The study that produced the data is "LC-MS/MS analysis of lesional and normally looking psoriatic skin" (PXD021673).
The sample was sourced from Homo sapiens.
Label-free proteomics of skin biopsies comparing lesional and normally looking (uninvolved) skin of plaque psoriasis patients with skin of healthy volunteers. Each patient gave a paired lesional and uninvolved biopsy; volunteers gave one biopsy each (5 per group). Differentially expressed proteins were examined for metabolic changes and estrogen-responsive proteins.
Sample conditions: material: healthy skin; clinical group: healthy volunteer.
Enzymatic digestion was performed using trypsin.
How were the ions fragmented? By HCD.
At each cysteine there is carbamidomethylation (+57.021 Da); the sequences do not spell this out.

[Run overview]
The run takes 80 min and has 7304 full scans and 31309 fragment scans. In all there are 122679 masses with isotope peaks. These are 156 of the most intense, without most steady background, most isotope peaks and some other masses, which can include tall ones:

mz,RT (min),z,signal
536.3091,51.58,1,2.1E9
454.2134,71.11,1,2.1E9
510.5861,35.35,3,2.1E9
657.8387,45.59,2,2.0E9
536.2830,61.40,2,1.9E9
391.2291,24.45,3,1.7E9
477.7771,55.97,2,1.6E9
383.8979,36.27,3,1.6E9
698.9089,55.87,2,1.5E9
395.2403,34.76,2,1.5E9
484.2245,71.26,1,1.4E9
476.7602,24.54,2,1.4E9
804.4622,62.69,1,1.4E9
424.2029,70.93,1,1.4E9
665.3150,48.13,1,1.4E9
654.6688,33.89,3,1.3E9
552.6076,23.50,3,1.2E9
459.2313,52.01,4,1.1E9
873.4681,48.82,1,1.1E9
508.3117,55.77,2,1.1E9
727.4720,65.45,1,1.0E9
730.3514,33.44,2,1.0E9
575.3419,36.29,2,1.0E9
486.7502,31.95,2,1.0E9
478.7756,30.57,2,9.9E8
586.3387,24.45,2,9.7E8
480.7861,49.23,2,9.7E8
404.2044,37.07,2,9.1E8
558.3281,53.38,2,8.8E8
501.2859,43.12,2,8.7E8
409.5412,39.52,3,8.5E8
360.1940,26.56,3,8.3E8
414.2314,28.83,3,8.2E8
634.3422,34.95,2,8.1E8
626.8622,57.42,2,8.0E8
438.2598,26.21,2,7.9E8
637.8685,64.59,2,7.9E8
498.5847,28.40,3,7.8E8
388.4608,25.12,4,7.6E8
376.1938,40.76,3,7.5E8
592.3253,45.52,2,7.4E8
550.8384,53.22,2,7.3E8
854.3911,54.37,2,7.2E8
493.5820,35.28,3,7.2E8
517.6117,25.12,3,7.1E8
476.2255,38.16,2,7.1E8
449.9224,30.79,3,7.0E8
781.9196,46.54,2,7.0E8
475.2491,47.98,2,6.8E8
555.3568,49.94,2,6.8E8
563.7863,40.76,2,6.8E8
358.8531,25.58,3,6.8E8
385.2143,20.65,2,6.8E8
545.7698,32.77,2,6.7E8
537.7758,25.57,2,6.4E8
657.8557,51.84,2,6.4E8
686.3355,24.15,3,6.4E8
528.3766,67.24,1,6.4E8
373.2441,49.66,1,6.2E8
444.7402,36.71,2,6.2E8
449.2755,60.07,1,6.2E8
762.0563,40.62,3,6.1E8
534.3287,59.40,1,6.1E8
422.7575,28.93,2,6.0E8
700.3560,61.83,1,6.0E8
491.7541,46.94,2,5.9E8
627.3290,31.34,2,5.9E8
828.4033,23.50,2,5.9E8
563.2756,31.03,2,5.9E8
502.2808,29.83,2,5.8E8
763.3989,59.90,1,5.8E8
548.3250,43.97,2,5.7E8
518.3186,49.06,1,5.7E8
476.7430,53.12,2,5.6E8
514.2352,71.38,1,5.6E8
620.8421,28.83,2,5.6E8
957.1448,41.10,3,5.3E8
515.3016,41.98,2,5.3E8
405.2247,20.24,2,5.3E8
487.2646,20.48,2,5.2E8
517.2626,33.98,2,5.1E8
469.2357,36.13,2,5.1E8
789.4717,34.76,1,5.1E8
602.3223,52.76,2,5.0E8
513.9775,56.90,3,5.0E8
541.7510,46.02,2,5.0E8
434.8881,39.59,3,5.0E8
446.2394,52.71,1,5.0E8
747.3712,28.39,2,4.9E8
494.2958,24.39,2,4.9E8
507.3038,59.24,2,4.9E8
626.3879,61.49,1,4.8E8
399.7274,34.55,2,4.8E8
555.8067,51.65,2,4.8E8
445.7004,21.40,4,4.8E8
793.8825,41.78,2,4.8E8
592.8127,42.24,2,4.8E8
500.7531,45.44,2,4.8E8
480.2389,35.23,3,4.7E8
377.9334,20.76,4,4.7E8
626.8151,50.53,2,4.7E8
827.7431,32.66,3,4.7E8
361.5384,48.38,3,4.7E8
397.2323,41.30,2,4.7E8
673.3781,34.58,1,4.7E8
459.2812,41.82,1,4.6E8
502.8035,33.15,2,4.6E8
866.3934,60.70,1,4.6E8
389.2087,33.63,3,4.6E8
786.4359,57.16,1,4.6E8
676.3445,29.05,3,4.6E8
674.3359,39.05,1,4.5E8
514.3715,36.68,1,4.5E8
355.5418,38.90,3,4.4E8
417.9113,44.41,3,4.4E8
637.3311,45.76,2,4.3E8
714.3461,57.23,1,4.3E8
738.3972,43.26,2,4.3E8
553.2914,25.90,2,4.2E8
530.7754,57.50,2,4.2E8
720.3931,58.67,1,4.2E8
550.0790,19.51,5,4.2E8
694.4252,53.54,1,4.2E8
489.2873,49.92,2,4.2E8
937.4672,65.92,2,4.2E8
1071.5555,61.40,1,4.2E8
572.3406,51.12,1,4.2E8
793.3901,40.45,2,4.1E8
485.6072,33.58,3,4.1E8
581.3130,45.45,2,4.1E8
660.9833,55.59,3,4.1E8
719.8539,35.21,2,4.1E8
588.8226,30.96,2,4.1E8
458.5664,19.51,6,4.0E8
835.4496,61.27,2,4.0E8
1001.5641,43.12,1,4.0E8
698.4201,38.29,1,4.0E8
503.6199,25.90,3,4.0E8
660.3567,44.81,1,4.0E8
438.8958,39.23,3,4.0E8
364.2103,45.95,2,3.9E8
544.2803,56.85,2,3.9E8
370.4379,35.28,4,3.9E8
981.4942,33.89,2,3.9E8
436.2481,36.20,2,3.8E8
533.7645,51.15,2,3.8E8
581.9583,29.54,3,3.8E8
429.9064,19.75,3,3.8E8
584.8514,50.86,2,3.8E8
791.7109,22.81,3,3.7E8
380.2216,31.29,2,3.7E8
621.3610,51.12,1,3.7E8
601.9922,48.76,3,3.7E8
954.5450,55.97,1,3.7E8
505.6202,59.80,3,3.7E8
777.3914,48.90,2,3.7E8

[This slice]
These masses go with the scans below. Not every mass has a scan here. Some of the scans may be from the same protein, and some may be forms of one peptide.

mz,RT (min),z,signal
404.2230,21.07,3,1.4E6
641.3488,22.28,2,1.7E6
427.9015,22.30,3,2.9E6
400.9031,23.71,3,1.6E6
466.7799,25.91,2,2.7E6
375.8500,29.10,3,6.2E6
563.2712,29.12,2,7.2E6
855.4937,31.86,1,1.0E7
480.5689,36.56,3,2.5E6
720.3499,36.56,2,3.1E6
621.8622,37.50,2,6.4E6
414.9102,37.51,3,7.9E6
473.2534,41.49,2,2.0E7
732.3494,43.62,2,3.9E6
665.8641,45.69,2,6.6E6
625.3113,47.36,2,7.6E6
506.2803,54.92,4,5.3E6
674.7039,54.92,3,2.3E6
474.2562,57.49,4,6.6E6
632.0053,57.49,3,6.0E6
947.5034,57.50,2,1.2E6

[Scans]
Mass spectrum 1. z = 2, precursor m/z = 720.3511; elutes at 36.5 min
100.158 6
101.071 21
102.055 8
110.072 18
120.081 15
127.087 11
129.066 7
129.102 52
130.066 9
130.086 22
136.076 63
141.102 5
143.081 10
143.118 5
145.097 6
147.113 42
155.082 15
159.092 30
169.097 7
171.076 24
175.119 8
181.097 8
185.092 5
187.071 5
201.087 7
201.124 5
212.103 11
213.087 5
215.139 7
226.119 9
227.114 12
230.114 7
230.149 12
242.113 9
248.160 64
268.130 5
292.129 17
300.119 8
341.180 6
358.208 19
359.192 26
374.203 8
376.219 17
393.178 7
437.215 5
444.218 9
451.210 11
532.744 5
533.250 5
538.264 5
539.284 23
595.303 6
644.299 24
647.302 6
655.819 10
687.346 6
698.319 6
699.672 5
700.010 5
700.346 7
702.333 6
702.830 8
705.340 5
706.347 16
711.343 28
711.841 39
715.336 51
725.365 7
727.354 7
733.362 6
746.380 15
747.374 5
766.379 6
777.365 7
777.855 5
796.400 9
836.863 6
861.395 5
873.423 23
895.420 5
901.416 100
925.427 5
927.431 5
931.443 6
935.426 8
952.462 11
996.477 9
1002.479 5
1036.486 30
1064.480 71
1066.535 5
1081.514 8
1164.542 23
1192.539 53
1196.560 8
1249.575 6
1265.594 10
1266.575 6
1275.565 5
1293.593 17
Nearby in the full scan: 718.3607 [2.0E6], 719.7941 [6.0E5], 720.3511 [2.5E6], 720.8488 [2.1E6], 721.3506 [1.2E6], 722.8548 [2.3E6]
Assignments: 101.071 = imm(Q) | 102.055 = imm(E) | 129.102 = y1-H2O+ | 130.086 = y1-NH3+ | 136.076 = imm(Y) | 147.113 = y1+ | 159.092 = imm(W) | 201.087 = internal-AE | 212.103 = internal-QT-H2O | 227.114 = b2-NH3+ | 230.114 = internal-QT | 230.149 = y2-H2O+ | 248.160 = y2+ | 292.129 = internal-YQ | 358.208 = y3-H2O+ | 359.192 = y3-NH3+ | 376.219 = y3+ | 393.178 = internal-YQT | 444.218 = b4+ | 451.210 = b8++ | 532.744 = b9++ | 533.250 = b9++ M+1 | 539.284 = y4+ | 644.299 = b6+ | 647.302 = b11++ | 687.346 = a7+ | 711.343 = precursor-H2O++ | 711.841 = precursor-NH3++ | 715.336 = b7+ | 725.365 = y5+ | 796.400 = y6+ | 873.423 = a8+ | 901.416 = b8+ | 996.477 = y8+ | 1036.486 = a9+ | 1064.480 = b9+ | 1164.542 = a10+ | 1192.539 = b10+ | 1196.560 = y10+ | 1265.594 = a11+ | 1275.565 = b11-H2O+ | 1293.593 = b11+
Ranked matches: {"SRAEAEAWYQTK": "very high"}
Source protein: Keratin, type II cytoskeletal 79 (KRT79, Q5XKE5) (or a close relative)

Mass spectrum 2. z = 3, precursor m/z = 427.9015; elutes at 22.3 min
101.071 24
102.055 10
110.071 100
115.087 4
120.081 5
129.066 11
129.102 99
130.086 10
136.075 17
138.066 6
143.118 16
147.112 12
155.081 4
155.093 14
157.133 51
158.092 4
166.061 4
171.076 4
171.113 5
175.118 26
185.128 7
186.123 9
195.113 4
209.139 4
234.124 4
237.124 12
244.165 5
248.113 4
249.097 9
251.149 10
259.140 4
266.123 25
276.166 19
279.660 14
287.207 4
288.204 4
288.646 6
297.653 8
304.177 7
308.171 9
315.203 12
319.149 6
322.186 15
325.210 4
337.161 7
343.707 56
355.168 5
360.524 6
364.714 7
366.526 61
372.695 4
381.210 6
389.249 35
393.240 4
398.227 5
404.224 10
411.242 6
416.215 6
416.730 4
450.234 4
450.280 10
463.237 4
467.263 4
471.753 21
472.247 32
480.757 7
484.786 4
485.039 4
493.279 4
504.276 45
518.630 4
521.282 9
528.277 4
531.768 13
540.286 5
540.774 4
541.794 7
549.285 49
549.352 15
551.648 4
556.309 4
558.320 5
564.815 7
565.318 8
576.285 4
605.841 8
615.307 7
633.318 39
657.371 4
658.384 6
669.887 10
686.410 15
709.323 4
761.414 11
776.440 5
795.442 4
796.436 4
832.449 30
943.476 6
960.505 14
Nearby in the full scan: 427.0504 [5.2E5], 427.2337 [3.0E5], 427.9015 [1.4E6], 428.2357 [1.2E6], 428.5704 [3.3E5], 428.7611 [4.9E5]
Assignments: 101.071 = imm(Q) | 102.055 = imm(E) | 110.071 = imm(H) | 157.133 = a2+ | 158.092 = y1-NH3+ | 175.118 = y1+ | 185.128 = b2+ | 186.123 = y3-H2O++ | 251.149 = internal-LH | 259.140 = y2-NH3+ | 266.123 = internal-HQ | 276.166 = y2+ | 304.177 = b3-H2O+ | 322.186 = b3+ | 337.161 = internal-HQA | 366.526 = y9+++ | 372.695 = y6-NH3++ | 381.210 = y6++ | 389.249 = y3+ | 404.224 = y10+++ | 416.730 = y7++ | 471.753 = y8-H2O++ | 472.247 = y8-NH3++ | 480.757 = y8++ | 504.276 = y4+ | 521.282 = b5+ | 540.286 = y9-H2O++ | 540.774 = y9-NH3++ | 549.285 = y9++ | 615.307 = y5-H2O+ | 633.318 = y5+ | 761.414 = y6+ | 832.449 = y7+ | 943.476 = y8-NH3+ | 960.505 = y8+
Ranked matches: {"ALHQAKEDLTR": "very high"}
Source protein: Keratin, type II cytoskeletal 79 (KRT79, Q5XKE5) (or a close relative)

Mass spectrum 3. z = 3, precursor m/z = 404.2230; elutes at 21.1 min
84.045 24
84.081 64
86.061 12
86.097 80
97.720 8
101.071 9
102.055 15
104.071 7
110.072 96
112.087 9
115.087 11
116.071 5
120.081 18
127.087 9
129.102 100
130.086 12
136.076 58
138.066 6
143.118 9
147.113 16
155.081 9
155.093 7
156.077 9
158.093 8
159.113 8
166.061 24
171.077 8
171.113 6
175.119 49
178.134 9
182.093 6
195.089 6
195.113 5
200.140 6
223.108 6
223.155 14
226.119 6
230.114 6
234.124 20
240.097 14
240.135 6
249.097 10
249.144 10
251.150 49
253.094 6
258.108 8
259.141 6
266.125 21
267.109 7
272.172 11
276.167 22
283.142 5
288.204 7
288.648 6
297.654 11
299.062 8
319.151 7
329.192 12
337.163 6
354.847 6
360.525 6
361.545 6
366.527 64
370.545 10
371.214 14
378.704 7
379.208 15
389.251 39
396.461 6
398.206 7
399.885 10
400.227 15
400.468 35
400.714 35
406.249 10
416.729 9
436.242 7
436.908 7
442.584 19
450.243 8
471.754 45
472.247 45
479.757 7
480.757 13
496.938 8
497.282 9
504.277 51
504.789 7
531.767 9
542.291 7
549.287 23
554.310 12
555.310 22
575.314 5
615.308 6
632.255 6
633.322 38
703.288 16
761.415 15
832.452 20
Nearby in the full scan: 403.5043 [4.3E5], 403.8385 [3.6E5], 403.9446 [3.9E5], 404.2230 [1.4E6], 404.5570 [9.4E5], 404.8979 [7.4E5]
Relative to scan 2, this peptide measures about 71.04 Da lighter. Recurring here: that scan's y4+, y5+, y6+, y7+, y7++, y8++, y9++ and y9+++. Moved by the same mass: scan 2's b3+ to 251.150 (b2+ here), b5+ to 450.243 (b4+ here).
Assignments: 84.045 = imm(E-H2O) | 84.081 = imm(K-NH3) | 86.097 = imm(L/I) | 101.071 = imm(Q) | 102.055 = imm(E) | 110.072 = imm(H) | 112.087 = imm(R-NH3) | 158.093 = y1-NH3+ | 175.119 = y1+ | 223.155 = a2+ | 251.150 = b2+ | 259.141 = y2-NH3+ | 276.167 = y2+ | 337.163 = internal-HQA | 366.527 = y9+++ | 379.208 = b3+ | 389.251 = y3+ | 416.729 = y7++ | 450.243 = b4+ | 471.754 = y8-H2O++ | 472.247 = y8-NH3++ | 480.757 = y8++ | 504.277 = y4+ | 549.287 = y9++ | 615.308 = y5-H2O+ | 633.322 = y5+ | 761.415 = y6+ | 832.452 = y7+
Ranked matches: {"LHQAKEDLTR": "very high"}
Source protein: Keratin, type II cytoskeletal 79 (KRT79, Q5XKE5) (or a close relative)

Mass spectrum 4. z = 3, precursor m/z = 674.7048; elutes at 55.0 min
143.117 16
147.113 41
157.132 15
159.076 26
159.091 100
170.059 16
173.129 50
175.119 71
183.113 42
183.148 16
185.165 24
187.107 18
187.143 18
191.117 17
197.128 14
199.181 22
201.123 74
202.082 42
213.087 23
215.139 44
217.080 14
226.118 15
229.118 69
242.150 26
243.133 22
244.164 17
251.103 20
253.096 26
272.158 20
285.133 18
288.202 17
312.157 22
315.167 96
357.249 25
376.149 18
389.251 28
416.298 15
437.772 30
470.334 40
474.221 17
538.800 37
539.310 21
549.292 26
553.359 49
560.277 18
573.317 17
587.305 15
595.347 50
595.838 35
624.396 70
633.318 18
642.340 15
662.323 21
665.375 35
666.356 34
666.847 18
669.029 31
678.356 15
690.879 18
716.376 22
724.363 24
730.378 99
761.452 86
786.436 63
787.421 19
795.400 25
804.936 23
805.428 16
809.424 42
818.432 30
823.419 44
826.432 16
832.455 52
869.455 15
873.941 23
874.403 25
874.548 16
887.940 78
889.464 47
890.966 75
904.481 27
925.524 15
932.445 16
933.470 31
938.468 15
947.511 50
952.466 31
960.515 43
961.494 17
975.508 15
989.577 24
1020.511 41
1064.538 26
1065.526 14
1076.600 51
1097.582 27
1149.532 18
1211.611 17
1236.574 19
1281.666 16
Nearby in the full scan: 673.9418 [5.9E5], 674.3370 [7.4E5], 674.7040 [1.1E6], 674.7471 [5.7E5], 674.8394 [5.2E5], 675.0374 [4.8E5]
Against scan 2, this peptide measures about 740.41 Da heavier. Recurring here: scan 2's y1+, y3+, y5+, y7+, y8+ and y9++. Shifted by that mass: that scan's b2+ to 925.524 (b9+ here).
Assignments: 175.119 = y1+ | 389.251 = y3+ | 549.292 = y9++ | 587.305 = b11-NH3++ | 595.838 = b11++ | 633.318 = y5+ | 642.340 = b6+ | 669.029 = precursor-NH3+++ | 690.879 = y12++ | 804.936 = y14++ | 832.455 = y7+ | 890.966 = y16++ | 925.524 = b9+ | 947.511 = y17++ | 960.515 = y8+ | 1097.582 = y9+ | 1281.666 = y11+
Ranked matches: {"KLGDLDVALHQAKEDLTR": "very high"}
Source protein: Keratin, type II cytoskeletal 79 (KRT79, Q5XKE5) (or a close relative)

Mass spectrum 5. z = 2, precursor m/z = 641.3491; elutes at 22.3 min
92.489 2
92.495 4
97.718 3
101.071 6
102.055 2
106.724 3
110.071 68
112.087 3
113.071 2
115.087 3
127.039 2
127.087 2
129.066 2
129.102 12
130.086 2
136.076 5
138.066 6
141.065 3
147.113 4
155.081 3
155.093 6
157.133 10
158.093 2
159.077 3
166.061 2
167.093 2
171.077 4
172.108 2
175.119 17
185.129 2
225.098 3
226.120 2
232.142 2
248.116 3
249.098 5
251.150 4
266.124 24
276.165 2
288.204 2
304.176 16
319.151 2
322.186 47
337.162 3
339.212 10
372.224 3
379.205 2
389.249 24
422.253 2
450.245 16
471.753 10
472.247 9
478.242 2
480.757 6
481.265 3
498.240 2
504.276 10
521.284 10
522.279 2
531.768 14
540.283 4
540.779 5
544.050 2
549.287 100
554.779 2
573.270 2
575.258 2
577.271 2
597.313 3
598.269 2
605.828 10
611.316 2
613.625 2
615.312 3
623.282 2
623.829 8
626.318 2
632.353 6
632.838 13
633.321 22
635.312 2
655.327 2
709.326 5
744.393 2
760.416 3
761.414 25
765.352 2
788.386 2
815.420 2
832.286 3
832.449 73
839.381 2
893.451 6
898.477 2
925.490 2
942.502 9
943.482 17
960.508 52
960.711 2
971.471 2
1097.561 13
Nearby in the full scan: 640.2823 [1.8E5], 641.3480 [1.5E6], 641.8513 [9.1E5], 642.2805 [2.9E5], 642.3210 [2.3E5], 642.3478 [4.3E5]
Same neutral mass as scan 2, in a different charge state and at about the same time. Recurring here: scan 2's y3+, y4+, y5+, y6+, y7+, y8+, y8++ and y9++.
Assignments: 101.071 = imm(Q) | 102.055 = imm(E) | 110.071 = imm(H) | 112.087 = imm(R-NH3) | 157.133 = a2+ | 158.093 = y1-NH3+ | 175.119 = y1+ | 185.129 = b2+ | 251.150 = internal-LH | 266.124 = internal-HQ | 276.165 = y2+ | 304.176 = b3-H2O+ | 322.186 = b3+ | 337.162 = internal-HQA | 372.224 = y3-NH3+ | 379.205 = internal-LHQ | 389.249 = y3+ | 450.245 = b4+ | 471.753 = y8-H2O++ | 472.247 = y8-NH3++ | 480.757 = y8++ | 504.276 = y4+ | 521.284 = b5+ | 540.283 = y9-H2O++ | 540.779 = y9-NH3++ | 549.287 = y9++ | 597.313 = y10-NH3++ | 605.828 = y10++ | 615.312 = y5-H2O+ | 632.838 = precursor-NH3++ | 633.321 = y5+ | 744.393 = y6-NH3+ | 760.416 = b7-H2O+ | 761.414 = y6+ | 815.420 = y7-NH3+ | 832.449 = y7+ | 893.451 = b8+ | 942.502 = y8-H2O+ | 943.482 = y8-NH3+ | 960.508 = y8+ | 1097.561 = y9+
Ranked matches: {"ALHQAKEDLTR": "very high"}
Source protein: Keratin, type II cytoskeletal 79 (KRT79, Q5XKE5) (or a close relative)

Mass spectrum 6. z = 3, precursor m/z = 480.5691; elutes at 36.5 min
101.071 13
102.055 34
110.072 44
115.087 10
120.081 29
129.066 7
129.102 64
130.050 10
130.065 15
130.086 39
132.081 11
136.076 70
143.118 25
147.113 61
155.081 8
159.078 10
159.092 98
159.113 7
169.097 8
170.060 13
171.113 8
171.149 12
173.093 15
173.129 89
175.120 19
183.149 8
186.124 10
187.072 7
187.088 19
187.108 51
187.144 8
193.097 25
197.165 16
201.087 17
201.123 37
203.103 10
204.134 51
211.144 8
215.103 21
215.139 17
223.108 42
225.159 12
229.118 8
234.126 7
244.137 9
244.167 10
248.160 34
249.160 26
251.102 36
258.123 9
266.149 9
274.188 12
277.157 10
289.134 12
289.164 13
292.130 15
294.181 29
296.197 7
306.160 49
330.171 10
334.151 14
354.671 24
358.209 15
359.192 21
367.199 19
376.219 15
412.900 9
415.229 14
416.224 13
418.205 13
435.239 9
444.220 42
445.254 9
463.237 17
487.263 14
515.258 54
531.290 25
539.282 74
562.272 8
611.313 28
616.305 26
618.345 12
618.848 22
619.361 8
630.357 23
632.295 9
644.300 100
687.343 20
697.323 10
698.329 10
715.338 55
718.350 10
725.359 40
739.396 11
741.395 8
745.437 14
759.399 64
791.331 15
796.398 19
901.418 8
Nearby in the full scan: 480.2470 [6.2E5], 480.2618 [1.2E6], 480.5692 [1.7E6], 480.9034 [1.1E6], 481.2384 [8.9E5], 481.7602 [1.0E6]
The same neutral mass as scan 1, at another charge and at about the same time. Shared peaks include that scan's b7+, b8+, y1+, y2+, y3+, y4+, y5+ and y6+.
Assignments: 101.071 = imm(Q) | 102.055 = imm(E) | 129.102 = y1-H2O+ | 130.086 = y1-NH3+ | 136.076 = imm(Y) | 147.113 = y1+ | 159.092 = imm(W) | 244.137 = b2+ | 248.160 = y2+ | 354.671 = y5-NH3++ | 358.209 = y3-H2O+ | 359.192 = y3-NH3+ | 376.219 = y3+ | 416.224 = a4+ | 444.220 = b4+ | 487.263 = a5+ | 515.258 = b5+ | 539.282 = y4+ | 616.305 = a6+ | 644.300 = b6+ | 687.343 = a7+ | 697.323 = b7-H2O+ | 715.338 = b7+ | 725.359 = y5+ | 796.398 = y6+ | 901.418 = b8+
Ranked matches: {"SRAEAEAWYQTK": "very high"}
Source protein: Keratin, type II cytoskeletal 79 (KRT79, Q5XKE5) (or a close relative)

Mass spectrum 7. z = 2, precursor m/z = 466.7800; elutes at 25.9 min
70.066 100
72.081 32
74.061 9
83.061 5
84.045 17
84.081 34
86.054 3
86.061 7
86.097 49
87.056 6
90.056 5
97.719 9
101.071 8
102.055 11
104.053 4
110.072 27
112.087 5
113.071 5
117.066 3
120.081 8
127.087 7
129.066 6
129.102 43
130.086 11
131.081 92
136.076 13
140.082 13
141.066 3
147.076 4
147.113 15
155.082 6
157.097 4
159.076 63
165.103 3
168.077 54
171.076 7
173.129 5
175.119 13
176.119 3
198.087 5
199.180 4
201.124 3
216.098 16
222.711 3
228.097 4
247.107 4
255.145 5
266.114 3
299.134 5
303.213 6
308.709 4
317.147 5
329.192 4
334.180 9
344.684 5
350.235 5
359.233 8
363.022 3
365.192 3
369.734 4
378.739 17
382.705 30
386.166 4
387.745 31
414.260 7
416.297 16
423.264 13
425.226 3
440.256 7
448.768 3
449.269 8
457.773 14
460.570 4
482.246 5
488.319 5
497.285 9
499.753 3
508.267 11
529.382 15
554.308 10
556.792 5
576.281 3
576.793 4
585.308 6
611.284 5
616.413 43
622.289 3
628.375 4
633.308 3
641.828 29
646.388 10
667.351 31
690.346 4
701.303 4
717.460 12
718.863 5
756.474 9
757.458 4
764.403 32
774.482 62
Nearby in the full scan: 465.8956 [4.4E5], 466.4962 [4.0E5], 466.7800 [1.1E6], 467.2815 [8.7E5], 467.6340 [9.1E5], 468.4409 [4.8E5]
Assignments: 74.061 = imm(T) | 84.081 = imm(K-NH3) | 86.097 = imm(L/I) | 101.071 = internal-AG-CO | 112.087 = imm(R-NH3) | 129.066 = internal-AG | 129.102 = y1-H2O+ | 130.086 = y1-NH3+ | 131.081 = a2+ | 141.066 = b2-H2O+ | 147.113 = y1+ | 159.076 = b2+ | 173.129 = internal-SI-CO | 198.087 = b3-H2O+ | 201.124 = internal-SI | 216.098 = b3+ | 299.134 = b4-H2O+ | 303.213 = y2+ | 308.709 = y5++ | 317.147 = b4+ | 359.233 = y6++ | 378.739 = y7-H2O++ | 386.166 = b5-H2O+ | 387.745 = y7++ | 414.260 = y8-H2O++ | 416.297 = y3+ | 423.264 = y8++ | 457.773 = precursor-H2O++ | 529.382 = y4+ | 616.413 = y5+ | 717.460 = y6+ | 756.474 = y7-H2O+ | 757.458 = y7-NH3+ | 774.482 = y7+
Ranked matches: {"SAGTSILRK": "very high"}
Source protein: Keratin, type II cytoskeletal 79 (KRT79, Q5XKE5) (or a close relative)

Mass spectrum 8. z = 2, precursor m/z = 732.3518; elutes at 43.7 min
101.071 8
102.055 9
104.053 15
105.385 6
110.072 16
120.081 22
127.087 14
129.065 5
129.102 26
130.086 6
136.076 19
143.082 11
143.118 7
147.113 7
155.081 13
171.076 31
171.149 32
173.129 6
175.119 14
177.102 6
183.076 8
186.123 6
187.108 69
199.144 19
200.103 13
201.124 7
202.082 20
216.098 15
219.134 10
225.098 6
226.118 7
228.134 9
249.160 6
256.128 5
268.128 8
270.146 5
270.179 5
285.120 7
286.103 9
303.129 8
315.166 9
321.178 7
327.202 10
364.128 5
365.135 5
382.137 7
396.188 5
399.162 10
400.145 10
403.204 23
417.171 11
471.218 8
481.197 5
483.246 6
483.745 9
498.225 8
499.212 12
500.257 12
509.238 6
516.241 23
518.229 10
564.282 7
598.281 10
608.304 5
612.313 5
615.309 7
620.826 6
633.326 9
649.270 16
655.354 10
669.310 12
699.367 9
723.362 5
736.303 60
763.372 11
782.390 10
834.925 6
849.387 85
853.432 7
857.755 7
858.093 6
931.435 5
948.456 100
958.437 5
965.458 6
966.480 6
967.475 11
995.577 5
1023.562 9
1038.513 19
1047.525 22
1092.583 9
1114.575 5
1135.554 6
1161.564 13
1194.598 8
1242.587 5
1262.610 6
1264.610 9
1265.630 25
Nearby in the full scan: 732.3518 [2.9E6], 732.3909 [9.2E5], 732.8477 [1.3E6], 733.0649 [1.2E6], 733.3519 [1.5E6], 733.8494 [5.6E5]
Assignments: 104.053 = imm(M) | 175.119 = y1+ | 202.082 = b2+ | 285.120 = b3-H2O+ | 286.103 = b3-NH3+ | 303.129 = b3+ | 315.166 = internal-TNV | 399.162 = b4-H2O+ | 400.145 = b4-NH3+ | 403.204 = y3+ | 417.171 = b4+ | 498.225 = b5-H2O+ | 499.212 = b5-NH3+ | 516.241 = b5+ | 518.229 = y4+ | 598.281 = b6-NH3+ | 615.309 = b6+ | 649.270 = y5+ | 736.303 = y6+ | 849.387 = y7+ | 931.435 = y8-NH3+ | 948.456 = y8+ | 1047.525 = y9+ | 1161.564 = y10+ | 1262.610 = y11+
Ranked matches: {"SNTNVVLSMDNNR": "very high"}
Source protein: Keratin, type II cytoskeletal 79 (KRT79, Q5XKE5) (or a close relative)

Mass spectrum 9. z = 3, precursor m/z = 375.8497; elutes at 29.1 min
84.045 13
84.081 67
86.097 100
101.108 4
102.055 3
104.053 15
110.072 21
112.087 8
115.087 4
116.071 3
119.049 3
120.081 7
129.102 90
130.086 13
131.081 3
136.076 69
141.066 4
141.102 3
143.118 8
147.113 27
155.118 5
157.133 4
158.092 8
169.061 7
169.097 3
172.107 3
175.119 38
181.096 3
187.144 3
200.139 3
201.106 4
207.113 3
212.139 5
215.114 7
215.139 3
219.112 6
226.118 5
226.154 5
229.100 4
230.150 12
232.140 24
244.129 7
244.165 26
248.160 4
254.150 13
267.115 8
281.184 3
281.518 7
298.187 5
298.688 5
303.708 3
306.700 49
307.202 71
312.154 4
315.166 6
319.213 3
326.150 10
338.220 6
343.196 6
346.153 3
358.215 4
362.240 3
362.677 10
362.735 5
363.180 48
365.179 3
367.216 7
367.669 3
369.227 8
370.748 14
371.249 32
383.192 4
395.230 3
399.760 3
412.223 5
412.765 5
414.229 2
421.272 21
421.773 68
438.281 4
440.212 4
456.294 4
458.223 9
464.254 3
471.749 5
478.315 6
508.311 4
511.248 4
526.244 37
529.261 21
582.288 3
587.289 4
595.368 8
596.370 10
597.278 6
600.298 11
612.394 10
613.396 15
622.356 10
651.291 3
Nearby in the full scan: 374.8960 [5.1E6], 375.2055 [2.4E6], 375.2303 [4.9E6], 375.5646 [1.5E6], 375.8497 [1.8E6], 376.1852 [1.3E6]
Assignments: 84.081 = imm(K-NH3) | 101.108 = a1+ | 104.053 = imm(M) | 112.087 = imm(R-NH3) | 136.076 = imm(Y) | 158.092 = y1-NH3+ | 175.119 = y1+ | 215.114 = y2-NH3+ | 226.118 = b2-H2O+ | 232.140 = y2+ | 244.129 = b2+ | 326.150 = y6-NH3++ | 343.196 = b3+ | 346.153 = y3-NH3+ | 363.180 = y3+ | 440.212 = b4-H2O+ | 458.223 = b4+ | 511.248 = b5-H2O+ | 526.244 = y4+ | 529.261 = b5+ | 582.288 = b6-H2O+ | 597.278 = y5+ | 600.298 = b6+ | 651.291 = y6-NH3+
Ranked matches: {"KDVDAAYMGR": "very high"}
Source protein: Keratin, type II cytoskeletal 79 (KRT79, Q5XKE5) (or a close relative)

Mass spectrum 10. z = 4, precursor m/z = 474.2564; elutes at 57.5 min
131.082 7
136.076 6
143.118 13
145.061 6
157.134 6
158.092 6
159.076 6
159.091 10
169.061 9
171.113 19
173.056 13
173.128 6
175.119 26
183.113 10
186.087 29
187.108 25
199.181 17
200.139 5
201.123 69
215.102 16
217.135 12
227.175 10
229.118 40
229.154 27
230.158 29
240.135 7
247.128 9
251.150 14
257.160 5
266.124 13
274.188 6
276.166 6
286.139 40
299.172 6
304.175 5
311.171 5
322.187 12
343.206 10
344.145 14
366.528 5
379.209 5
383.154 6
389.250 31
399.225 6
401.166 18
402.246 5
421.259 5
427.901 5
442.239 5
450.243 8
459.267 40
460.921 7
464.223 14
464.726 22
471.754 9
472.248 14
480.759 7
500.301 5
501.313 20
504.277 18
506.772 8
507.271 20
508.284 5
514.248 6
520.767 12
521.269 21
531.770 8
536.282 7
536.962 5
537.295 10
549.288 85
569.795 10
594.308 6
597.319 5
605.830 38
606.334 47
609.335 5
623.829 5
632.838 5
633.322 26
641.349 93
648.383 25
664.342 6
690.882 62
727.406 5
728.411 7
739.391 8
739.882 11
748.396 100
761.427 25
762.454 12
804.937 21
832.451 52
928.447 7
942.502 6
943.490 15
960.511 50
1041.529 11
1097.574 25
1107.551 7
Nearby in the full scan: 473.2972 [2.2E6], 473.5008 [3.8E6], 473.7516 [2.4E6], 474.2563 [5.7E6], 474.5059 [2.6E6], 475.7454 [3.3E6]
Relative to scan 4, the neutral mass is about 128.10 Da lighter. Shared peaks include scan 4's y3+, y5+, y7+, y8+, y9+, y9++, y12++ and y14++. Shifted by that mass: that scan's b6+ to 514.248 (b5+ here).
Assignments: 143.118 = a2+ | 145.061 = internal-GD-CO | 158.092 = y1-NH3+ | 171.113 = b2+ | 173.056 = internal-GD | 175.119 = y1+ | 187.108 = internal-DV-CO | 200.139 = internal-AK | 201.123 = internal-DL-CO | 215.102 = internal-DV | 229.118 = internal-DL | 251.150 = internal-LH | 266.124 = internal-HQ | 276.166 = y2+ | 286.139 = b3+ | 322.187 = internal-ALH | 344.145 = internal-DLD | 366.528 = y9+++ | 379.209 = internal-LHQ | 389.250 = y3+ | 399.225 = b4+ | 401.166 = internal-GDLD | 427.901 = y11+++ | 450.243 = internal-ALHQ | 460.921 = y12+++ | 471.754 = y8-H2O++ | 472.248 = y8-NH3++ | 480.759 = y8++ | 504.277 = y4+ | 514.248 = b5+ | 536.962 = y14+++ | 549.288 = y9++ | 594.308 = y16+++ | 597.319 = y10-NH3++ | 605.830 = y10++ | 606.334 = y10++ M+1 | 632.838 = y11-NH3++ | 633.322 = y5+ | 641.349 = y11++ | 690.882 = y12++ | 739.391 = y13-H2O++ | 739.882 = y13-NH3++ | 748.396 = y13++ | 804.937 = y14++ | 832.451 = y7+ | 942.502 = y8-H2O+ | 943.490 = y8-NH3+ | 960.511 = y8+ | 1097.574 = y9+
Ranked matches: {"LGDLDVALHQAKEDLTR": "very high"}
Source protein: Keratin, type II cytoskeletal 79 (KRT79, Q5XKE5) (or a close relative)

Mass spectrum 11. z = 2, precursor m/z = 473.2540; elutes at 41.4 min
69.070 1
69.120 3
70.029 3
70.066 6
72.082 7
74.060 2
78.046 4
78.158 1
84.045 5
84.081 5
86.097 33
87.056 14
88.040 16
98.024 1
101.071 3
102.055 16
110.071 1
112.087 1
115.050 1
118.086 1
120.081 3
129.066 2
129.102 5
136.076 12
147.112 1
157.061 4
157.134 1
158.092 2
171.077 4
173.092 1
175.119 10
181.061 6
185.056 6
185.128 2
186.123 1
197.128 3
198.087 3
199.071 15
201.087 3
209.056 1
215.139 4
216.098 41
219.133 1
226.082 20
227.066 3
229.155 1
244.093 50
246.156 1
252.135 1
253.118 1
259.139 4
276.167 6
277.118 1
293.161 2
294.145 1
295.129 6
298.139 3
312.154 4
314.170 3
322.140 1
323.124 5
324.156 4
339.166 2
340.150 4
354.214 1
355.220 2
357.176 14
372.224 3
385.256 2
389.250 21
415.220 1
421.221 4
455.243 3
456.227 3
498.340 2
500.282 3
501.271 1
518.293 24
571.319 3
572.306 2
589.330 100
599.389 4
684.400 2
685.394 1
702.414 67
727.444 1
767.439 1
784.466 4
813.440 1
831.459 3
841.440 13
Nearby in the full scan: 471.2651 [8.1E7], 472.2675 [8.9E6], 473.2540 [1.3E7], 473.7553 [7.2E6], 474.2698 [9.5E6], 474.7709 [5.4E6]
Assignments: 74.060 = imm(T) | 84.045 = imm(E-H2O) | 86.097 = imm(L/I) | 87.056 = a1+ | 102.055 = imm(E) | 112.087 = imm(R-NH3) | 157.134 = internal-IA-CO | 158.092 = y1-NH3+ | 173.092 = internal-AE-CO | 175.119 = y1+ | 185.128 = internal-IA | 197.128 = internal-LT-H2O | 201.087 = internal-AE | 215.139 = internal-LT | 216.098 = a2+ | 226.082 = b2-H2O+ | 227.066 = b2-NH3+ | 244.093 = b2+ | 259.139 = y2-NH3+ | 276.167 = y2+ | 314.170 = internal-EIA | 339.166 = b3-H2O+ | 340.150 = b3-NH3+ | 357.176 = b3+ | 372.224 = y3-NH3+ | 389.250 = y3+ | 415.220 = internal-AELT | 500.282 = y4-H2O+ | 501.271 = y4-NH3+ | 518.293 = y4+ | 571.319 = y5-H2O+ | 572.306 = y5-NH3+ | 589.330 = y5+ | 684.400 = y6-H2O+ | 685.394 = y6-NH3+ | 702.414 = y6+ | 813.440 = y7-H2O+ | 831.459 = y7+
Ranked matches: {"NEIAELTR": "very high"}
Source protein: Keratin, type II cytoskeletal 79 (KRT79, Q5XKE5) (or a close relative)

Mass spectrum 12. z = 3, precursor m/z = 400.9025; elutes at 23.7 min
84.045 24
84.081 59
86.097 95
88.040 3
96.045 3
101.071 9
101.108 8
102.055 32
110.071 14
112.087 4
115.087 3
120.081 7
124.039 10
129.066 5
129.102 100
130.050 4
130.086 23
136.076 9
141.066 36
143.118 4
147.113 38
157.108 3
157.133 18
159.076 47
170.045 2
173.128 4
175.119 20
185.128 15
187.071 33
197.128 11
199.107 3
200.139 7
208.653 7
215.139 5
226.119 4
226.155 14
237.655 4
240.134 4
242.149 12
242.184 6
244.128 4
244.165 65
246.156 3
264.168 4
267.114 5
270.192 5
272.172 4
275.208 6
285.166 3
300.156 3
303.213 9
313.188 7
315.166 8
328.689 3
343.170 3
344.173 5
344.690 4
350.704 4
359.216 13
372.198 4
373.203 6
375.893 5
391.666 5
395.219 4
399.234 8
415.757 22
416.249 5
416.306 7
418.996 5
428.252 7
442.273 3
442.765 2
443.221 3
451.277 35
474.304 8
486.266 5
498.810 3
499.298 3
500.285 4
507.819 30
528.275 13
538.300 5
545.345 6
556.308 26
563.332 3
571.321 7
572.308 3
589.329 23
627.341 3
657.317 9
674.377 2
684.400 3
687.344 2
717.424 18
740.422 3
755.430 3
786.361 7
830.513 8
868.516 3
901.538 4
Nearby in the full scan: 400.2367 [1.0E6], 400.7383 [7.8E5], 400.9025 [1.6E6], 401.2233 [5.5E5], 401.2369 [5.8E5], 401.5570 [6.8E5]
Assignments: 84.045 = imm(E-H2O) | 84.081 = imm(K-NH3) | 86.097 = imm(L/I) | 88.040 = imm(D) | 101.071 = imm(Q) | 101.108 = imm(K) | 102.055 = imm(E) | 129.102 = y1-H2O+ | 130.086 = y1-NH3+ | 147.113 = y1+ | 159.076 = a2+ | 187.071 = b2+ | 237.655 = y4++ | 275.208 = y2+ | 300.156 = b3+ | 315.166 = internal-KDA | 350.704 = y6-NH3++ | 359.216 = y6++ | 415.757 = y7++ | 428.252 = internal-ALKD | 442.273 = y8-H2O++ | 442.765 = y8-NH3++ | 443.221 = internal-KDAQ | 451.277 = y8++ | 474.304 = y4+ | 498.810 = y9-H2O++ | 507.819 = y9++ | 563.332 = y10-H2O++ | 571.321 = y5-H2O+ | 572.308 = y5-NH3+ | 589.329 = y5+ | 717.424 = y6+ | 830.513 = y7+ | 901.538 = y8+
Ranked matches: {"GELALKDAQKK": "very high"}
Source protein: Keratin, type II cytoskeletal 79 (KRT79, Q5XKE5) (or a close relative)

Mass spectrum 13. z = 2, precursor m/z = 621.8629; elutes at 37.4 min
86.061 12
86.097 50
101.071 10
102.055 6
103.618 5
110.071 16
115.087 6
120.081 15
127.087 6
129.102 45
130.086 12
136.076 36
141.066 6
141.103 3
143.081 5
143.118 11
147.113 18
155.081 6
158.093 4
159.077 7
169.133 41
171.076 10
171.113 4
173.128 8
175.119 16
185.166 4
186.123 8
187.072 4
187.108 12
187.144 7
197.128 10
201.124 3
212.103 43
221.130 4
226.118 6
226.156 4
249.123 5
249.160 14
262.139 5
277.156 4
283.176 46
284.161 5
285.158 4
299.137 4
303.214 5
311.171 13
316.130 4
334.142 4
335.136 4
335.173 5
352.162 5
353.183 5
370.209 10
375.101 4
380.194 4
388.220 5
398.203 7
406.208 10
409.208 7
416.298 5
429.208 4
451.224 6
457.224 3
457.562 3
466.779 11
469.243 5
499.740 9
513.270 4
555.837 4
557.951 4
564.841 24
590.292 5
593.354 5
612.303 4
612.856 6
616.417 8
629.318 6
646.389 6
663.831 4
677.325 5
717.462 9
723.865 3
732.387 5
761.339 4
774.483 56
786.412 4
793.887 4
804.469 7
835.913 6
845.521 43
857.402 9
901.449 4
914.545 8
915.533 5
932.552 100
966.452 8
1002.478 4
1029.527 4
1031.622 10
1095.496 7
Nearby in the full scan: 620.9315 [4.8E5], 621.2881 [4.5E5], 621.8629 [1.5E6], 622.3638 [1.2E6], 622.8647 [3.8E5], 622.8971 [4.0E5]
Against scan 7, the neutral mass is about 310.17 Da heavier. Shared peaks include that scan's y1+, y2+, y3+, y5+, y6+ and y7+. Shifted by that mass: scan 7's b2+ to 469.243 (b6+ here).
Assignments: 86.097 = imm(L/I) | 127.087 = internal-GP-CO | 129.102 = y1-H2O+ | 130.086 = y1-NH3+ | 141.066 = internal-SA-H2O | 147.113 = y1+ | 155.081 = internal-GP | 159.077 = internal-SA | 169.133 = internal-PV-CO | 173.128 = internal-SI-CO | 187.108 = internal-VS | 197.128 = internal-PV | 201.124 = internal-SI | 212.103 = b3+ | 283.176 = a4+ | 284.161 = internal-PVS | 303.214 = y2+ | 311.171 = b4+ | 370.209 = a5+ | 380.194 = b5-H2O+ | 398.203 = b5+ | 416.298 = y3+ | 466.779 = y9++ | 469.243 = b6+ | 513.270 = internal-PVSAGT | 555.837 = y11-H2O++ | 564.841 = y11++ | 593.354 = y12++ | 612.856 = precursor-H2O++ | 616.417 = y5+ | 717.462 = y6+ | 774.483 = y7+ | 845.521 = y8+ | 914.545 = y9-H2O+ | 915.533 = y9-NH3+ | 932.552 = y9+ | 1031.622 = y10+
Ranked matches: {"GGPVSAGTSILRK": "very high"}
Source protein: Keratin, type II cytoskeletal 79 (KRT79, Q5XKE5) (or a close relative)

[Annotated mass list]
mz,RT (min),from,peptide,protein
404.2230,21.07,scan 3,LHQAKEDLTR,KRT79 (or a close relative)
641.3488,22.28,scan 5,ALHQAKEDLTR,KRT79 (or a close relative)
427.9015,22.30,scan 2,ALHQAKEDLTR,KRT79 (or a close relative)
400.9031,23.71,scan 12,GELALKDAQKK,KRT79 (or a close relative)
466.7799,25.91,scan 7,SAGTSILRK,KRT79 (or a close relative)
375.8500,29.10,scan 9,KDVDAAYMGR,KRT79 (or a close relative)
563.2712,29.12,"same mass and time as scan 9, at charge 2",KDVDAAYMGR,KRT79 (or a close relative)
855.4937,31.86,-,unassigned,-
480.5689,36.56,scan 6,SRAEAEAWYQTK,KRT79 (or a close relative)
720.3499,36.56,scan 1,SRAEAEAWYQTK,KRT79 (or a close relative)
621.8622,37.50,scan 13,GGPVSAGTSILRK,KRT79 (or a close relative)
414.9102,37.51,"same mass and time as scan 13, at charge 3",GGPVSAGTSILRK,KRT79 (or a close relative)
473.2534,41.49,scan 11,NEIAELTR,KRT79 (or a close relative)
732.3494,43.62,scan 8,SNTNVVLSMDNNR,KRT79 (or a close relative)
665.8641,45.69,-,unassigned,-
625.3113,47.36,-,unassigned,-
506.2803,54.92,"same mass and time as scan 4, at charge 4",KLGDLDVALHQAKEDLTR,KRT79 (or a close relative)
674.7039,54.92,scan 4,KLGDLDVALHQAKEDLTR,KRT79 (or a close relative)
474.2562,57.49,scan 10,LGDLDVALHQAKEDLTR,KRT79 (or a close relative)
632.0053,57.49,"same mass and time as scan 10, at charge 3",LGDLDVALHQAKEDLTR,KRT79 (or a close relative)
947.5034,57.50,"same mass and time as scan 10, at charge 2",LGDLDVALHQAKEDLTR,KRT79 (or a close relative)

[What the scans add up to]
- Scans 1, 2, 3, 4, 5, 6, 7, 8, 9, 10, 11, 12 and 13: 11 peptides of Keratin, type II cytoskeletal 79 (KRT79, Q5XKE5). These scans cover residues 253-262, 295-307, 329-340, 360-367, 397-424 and 512-524 of its 535 residues. 1 of the peptides could also come from a close relative.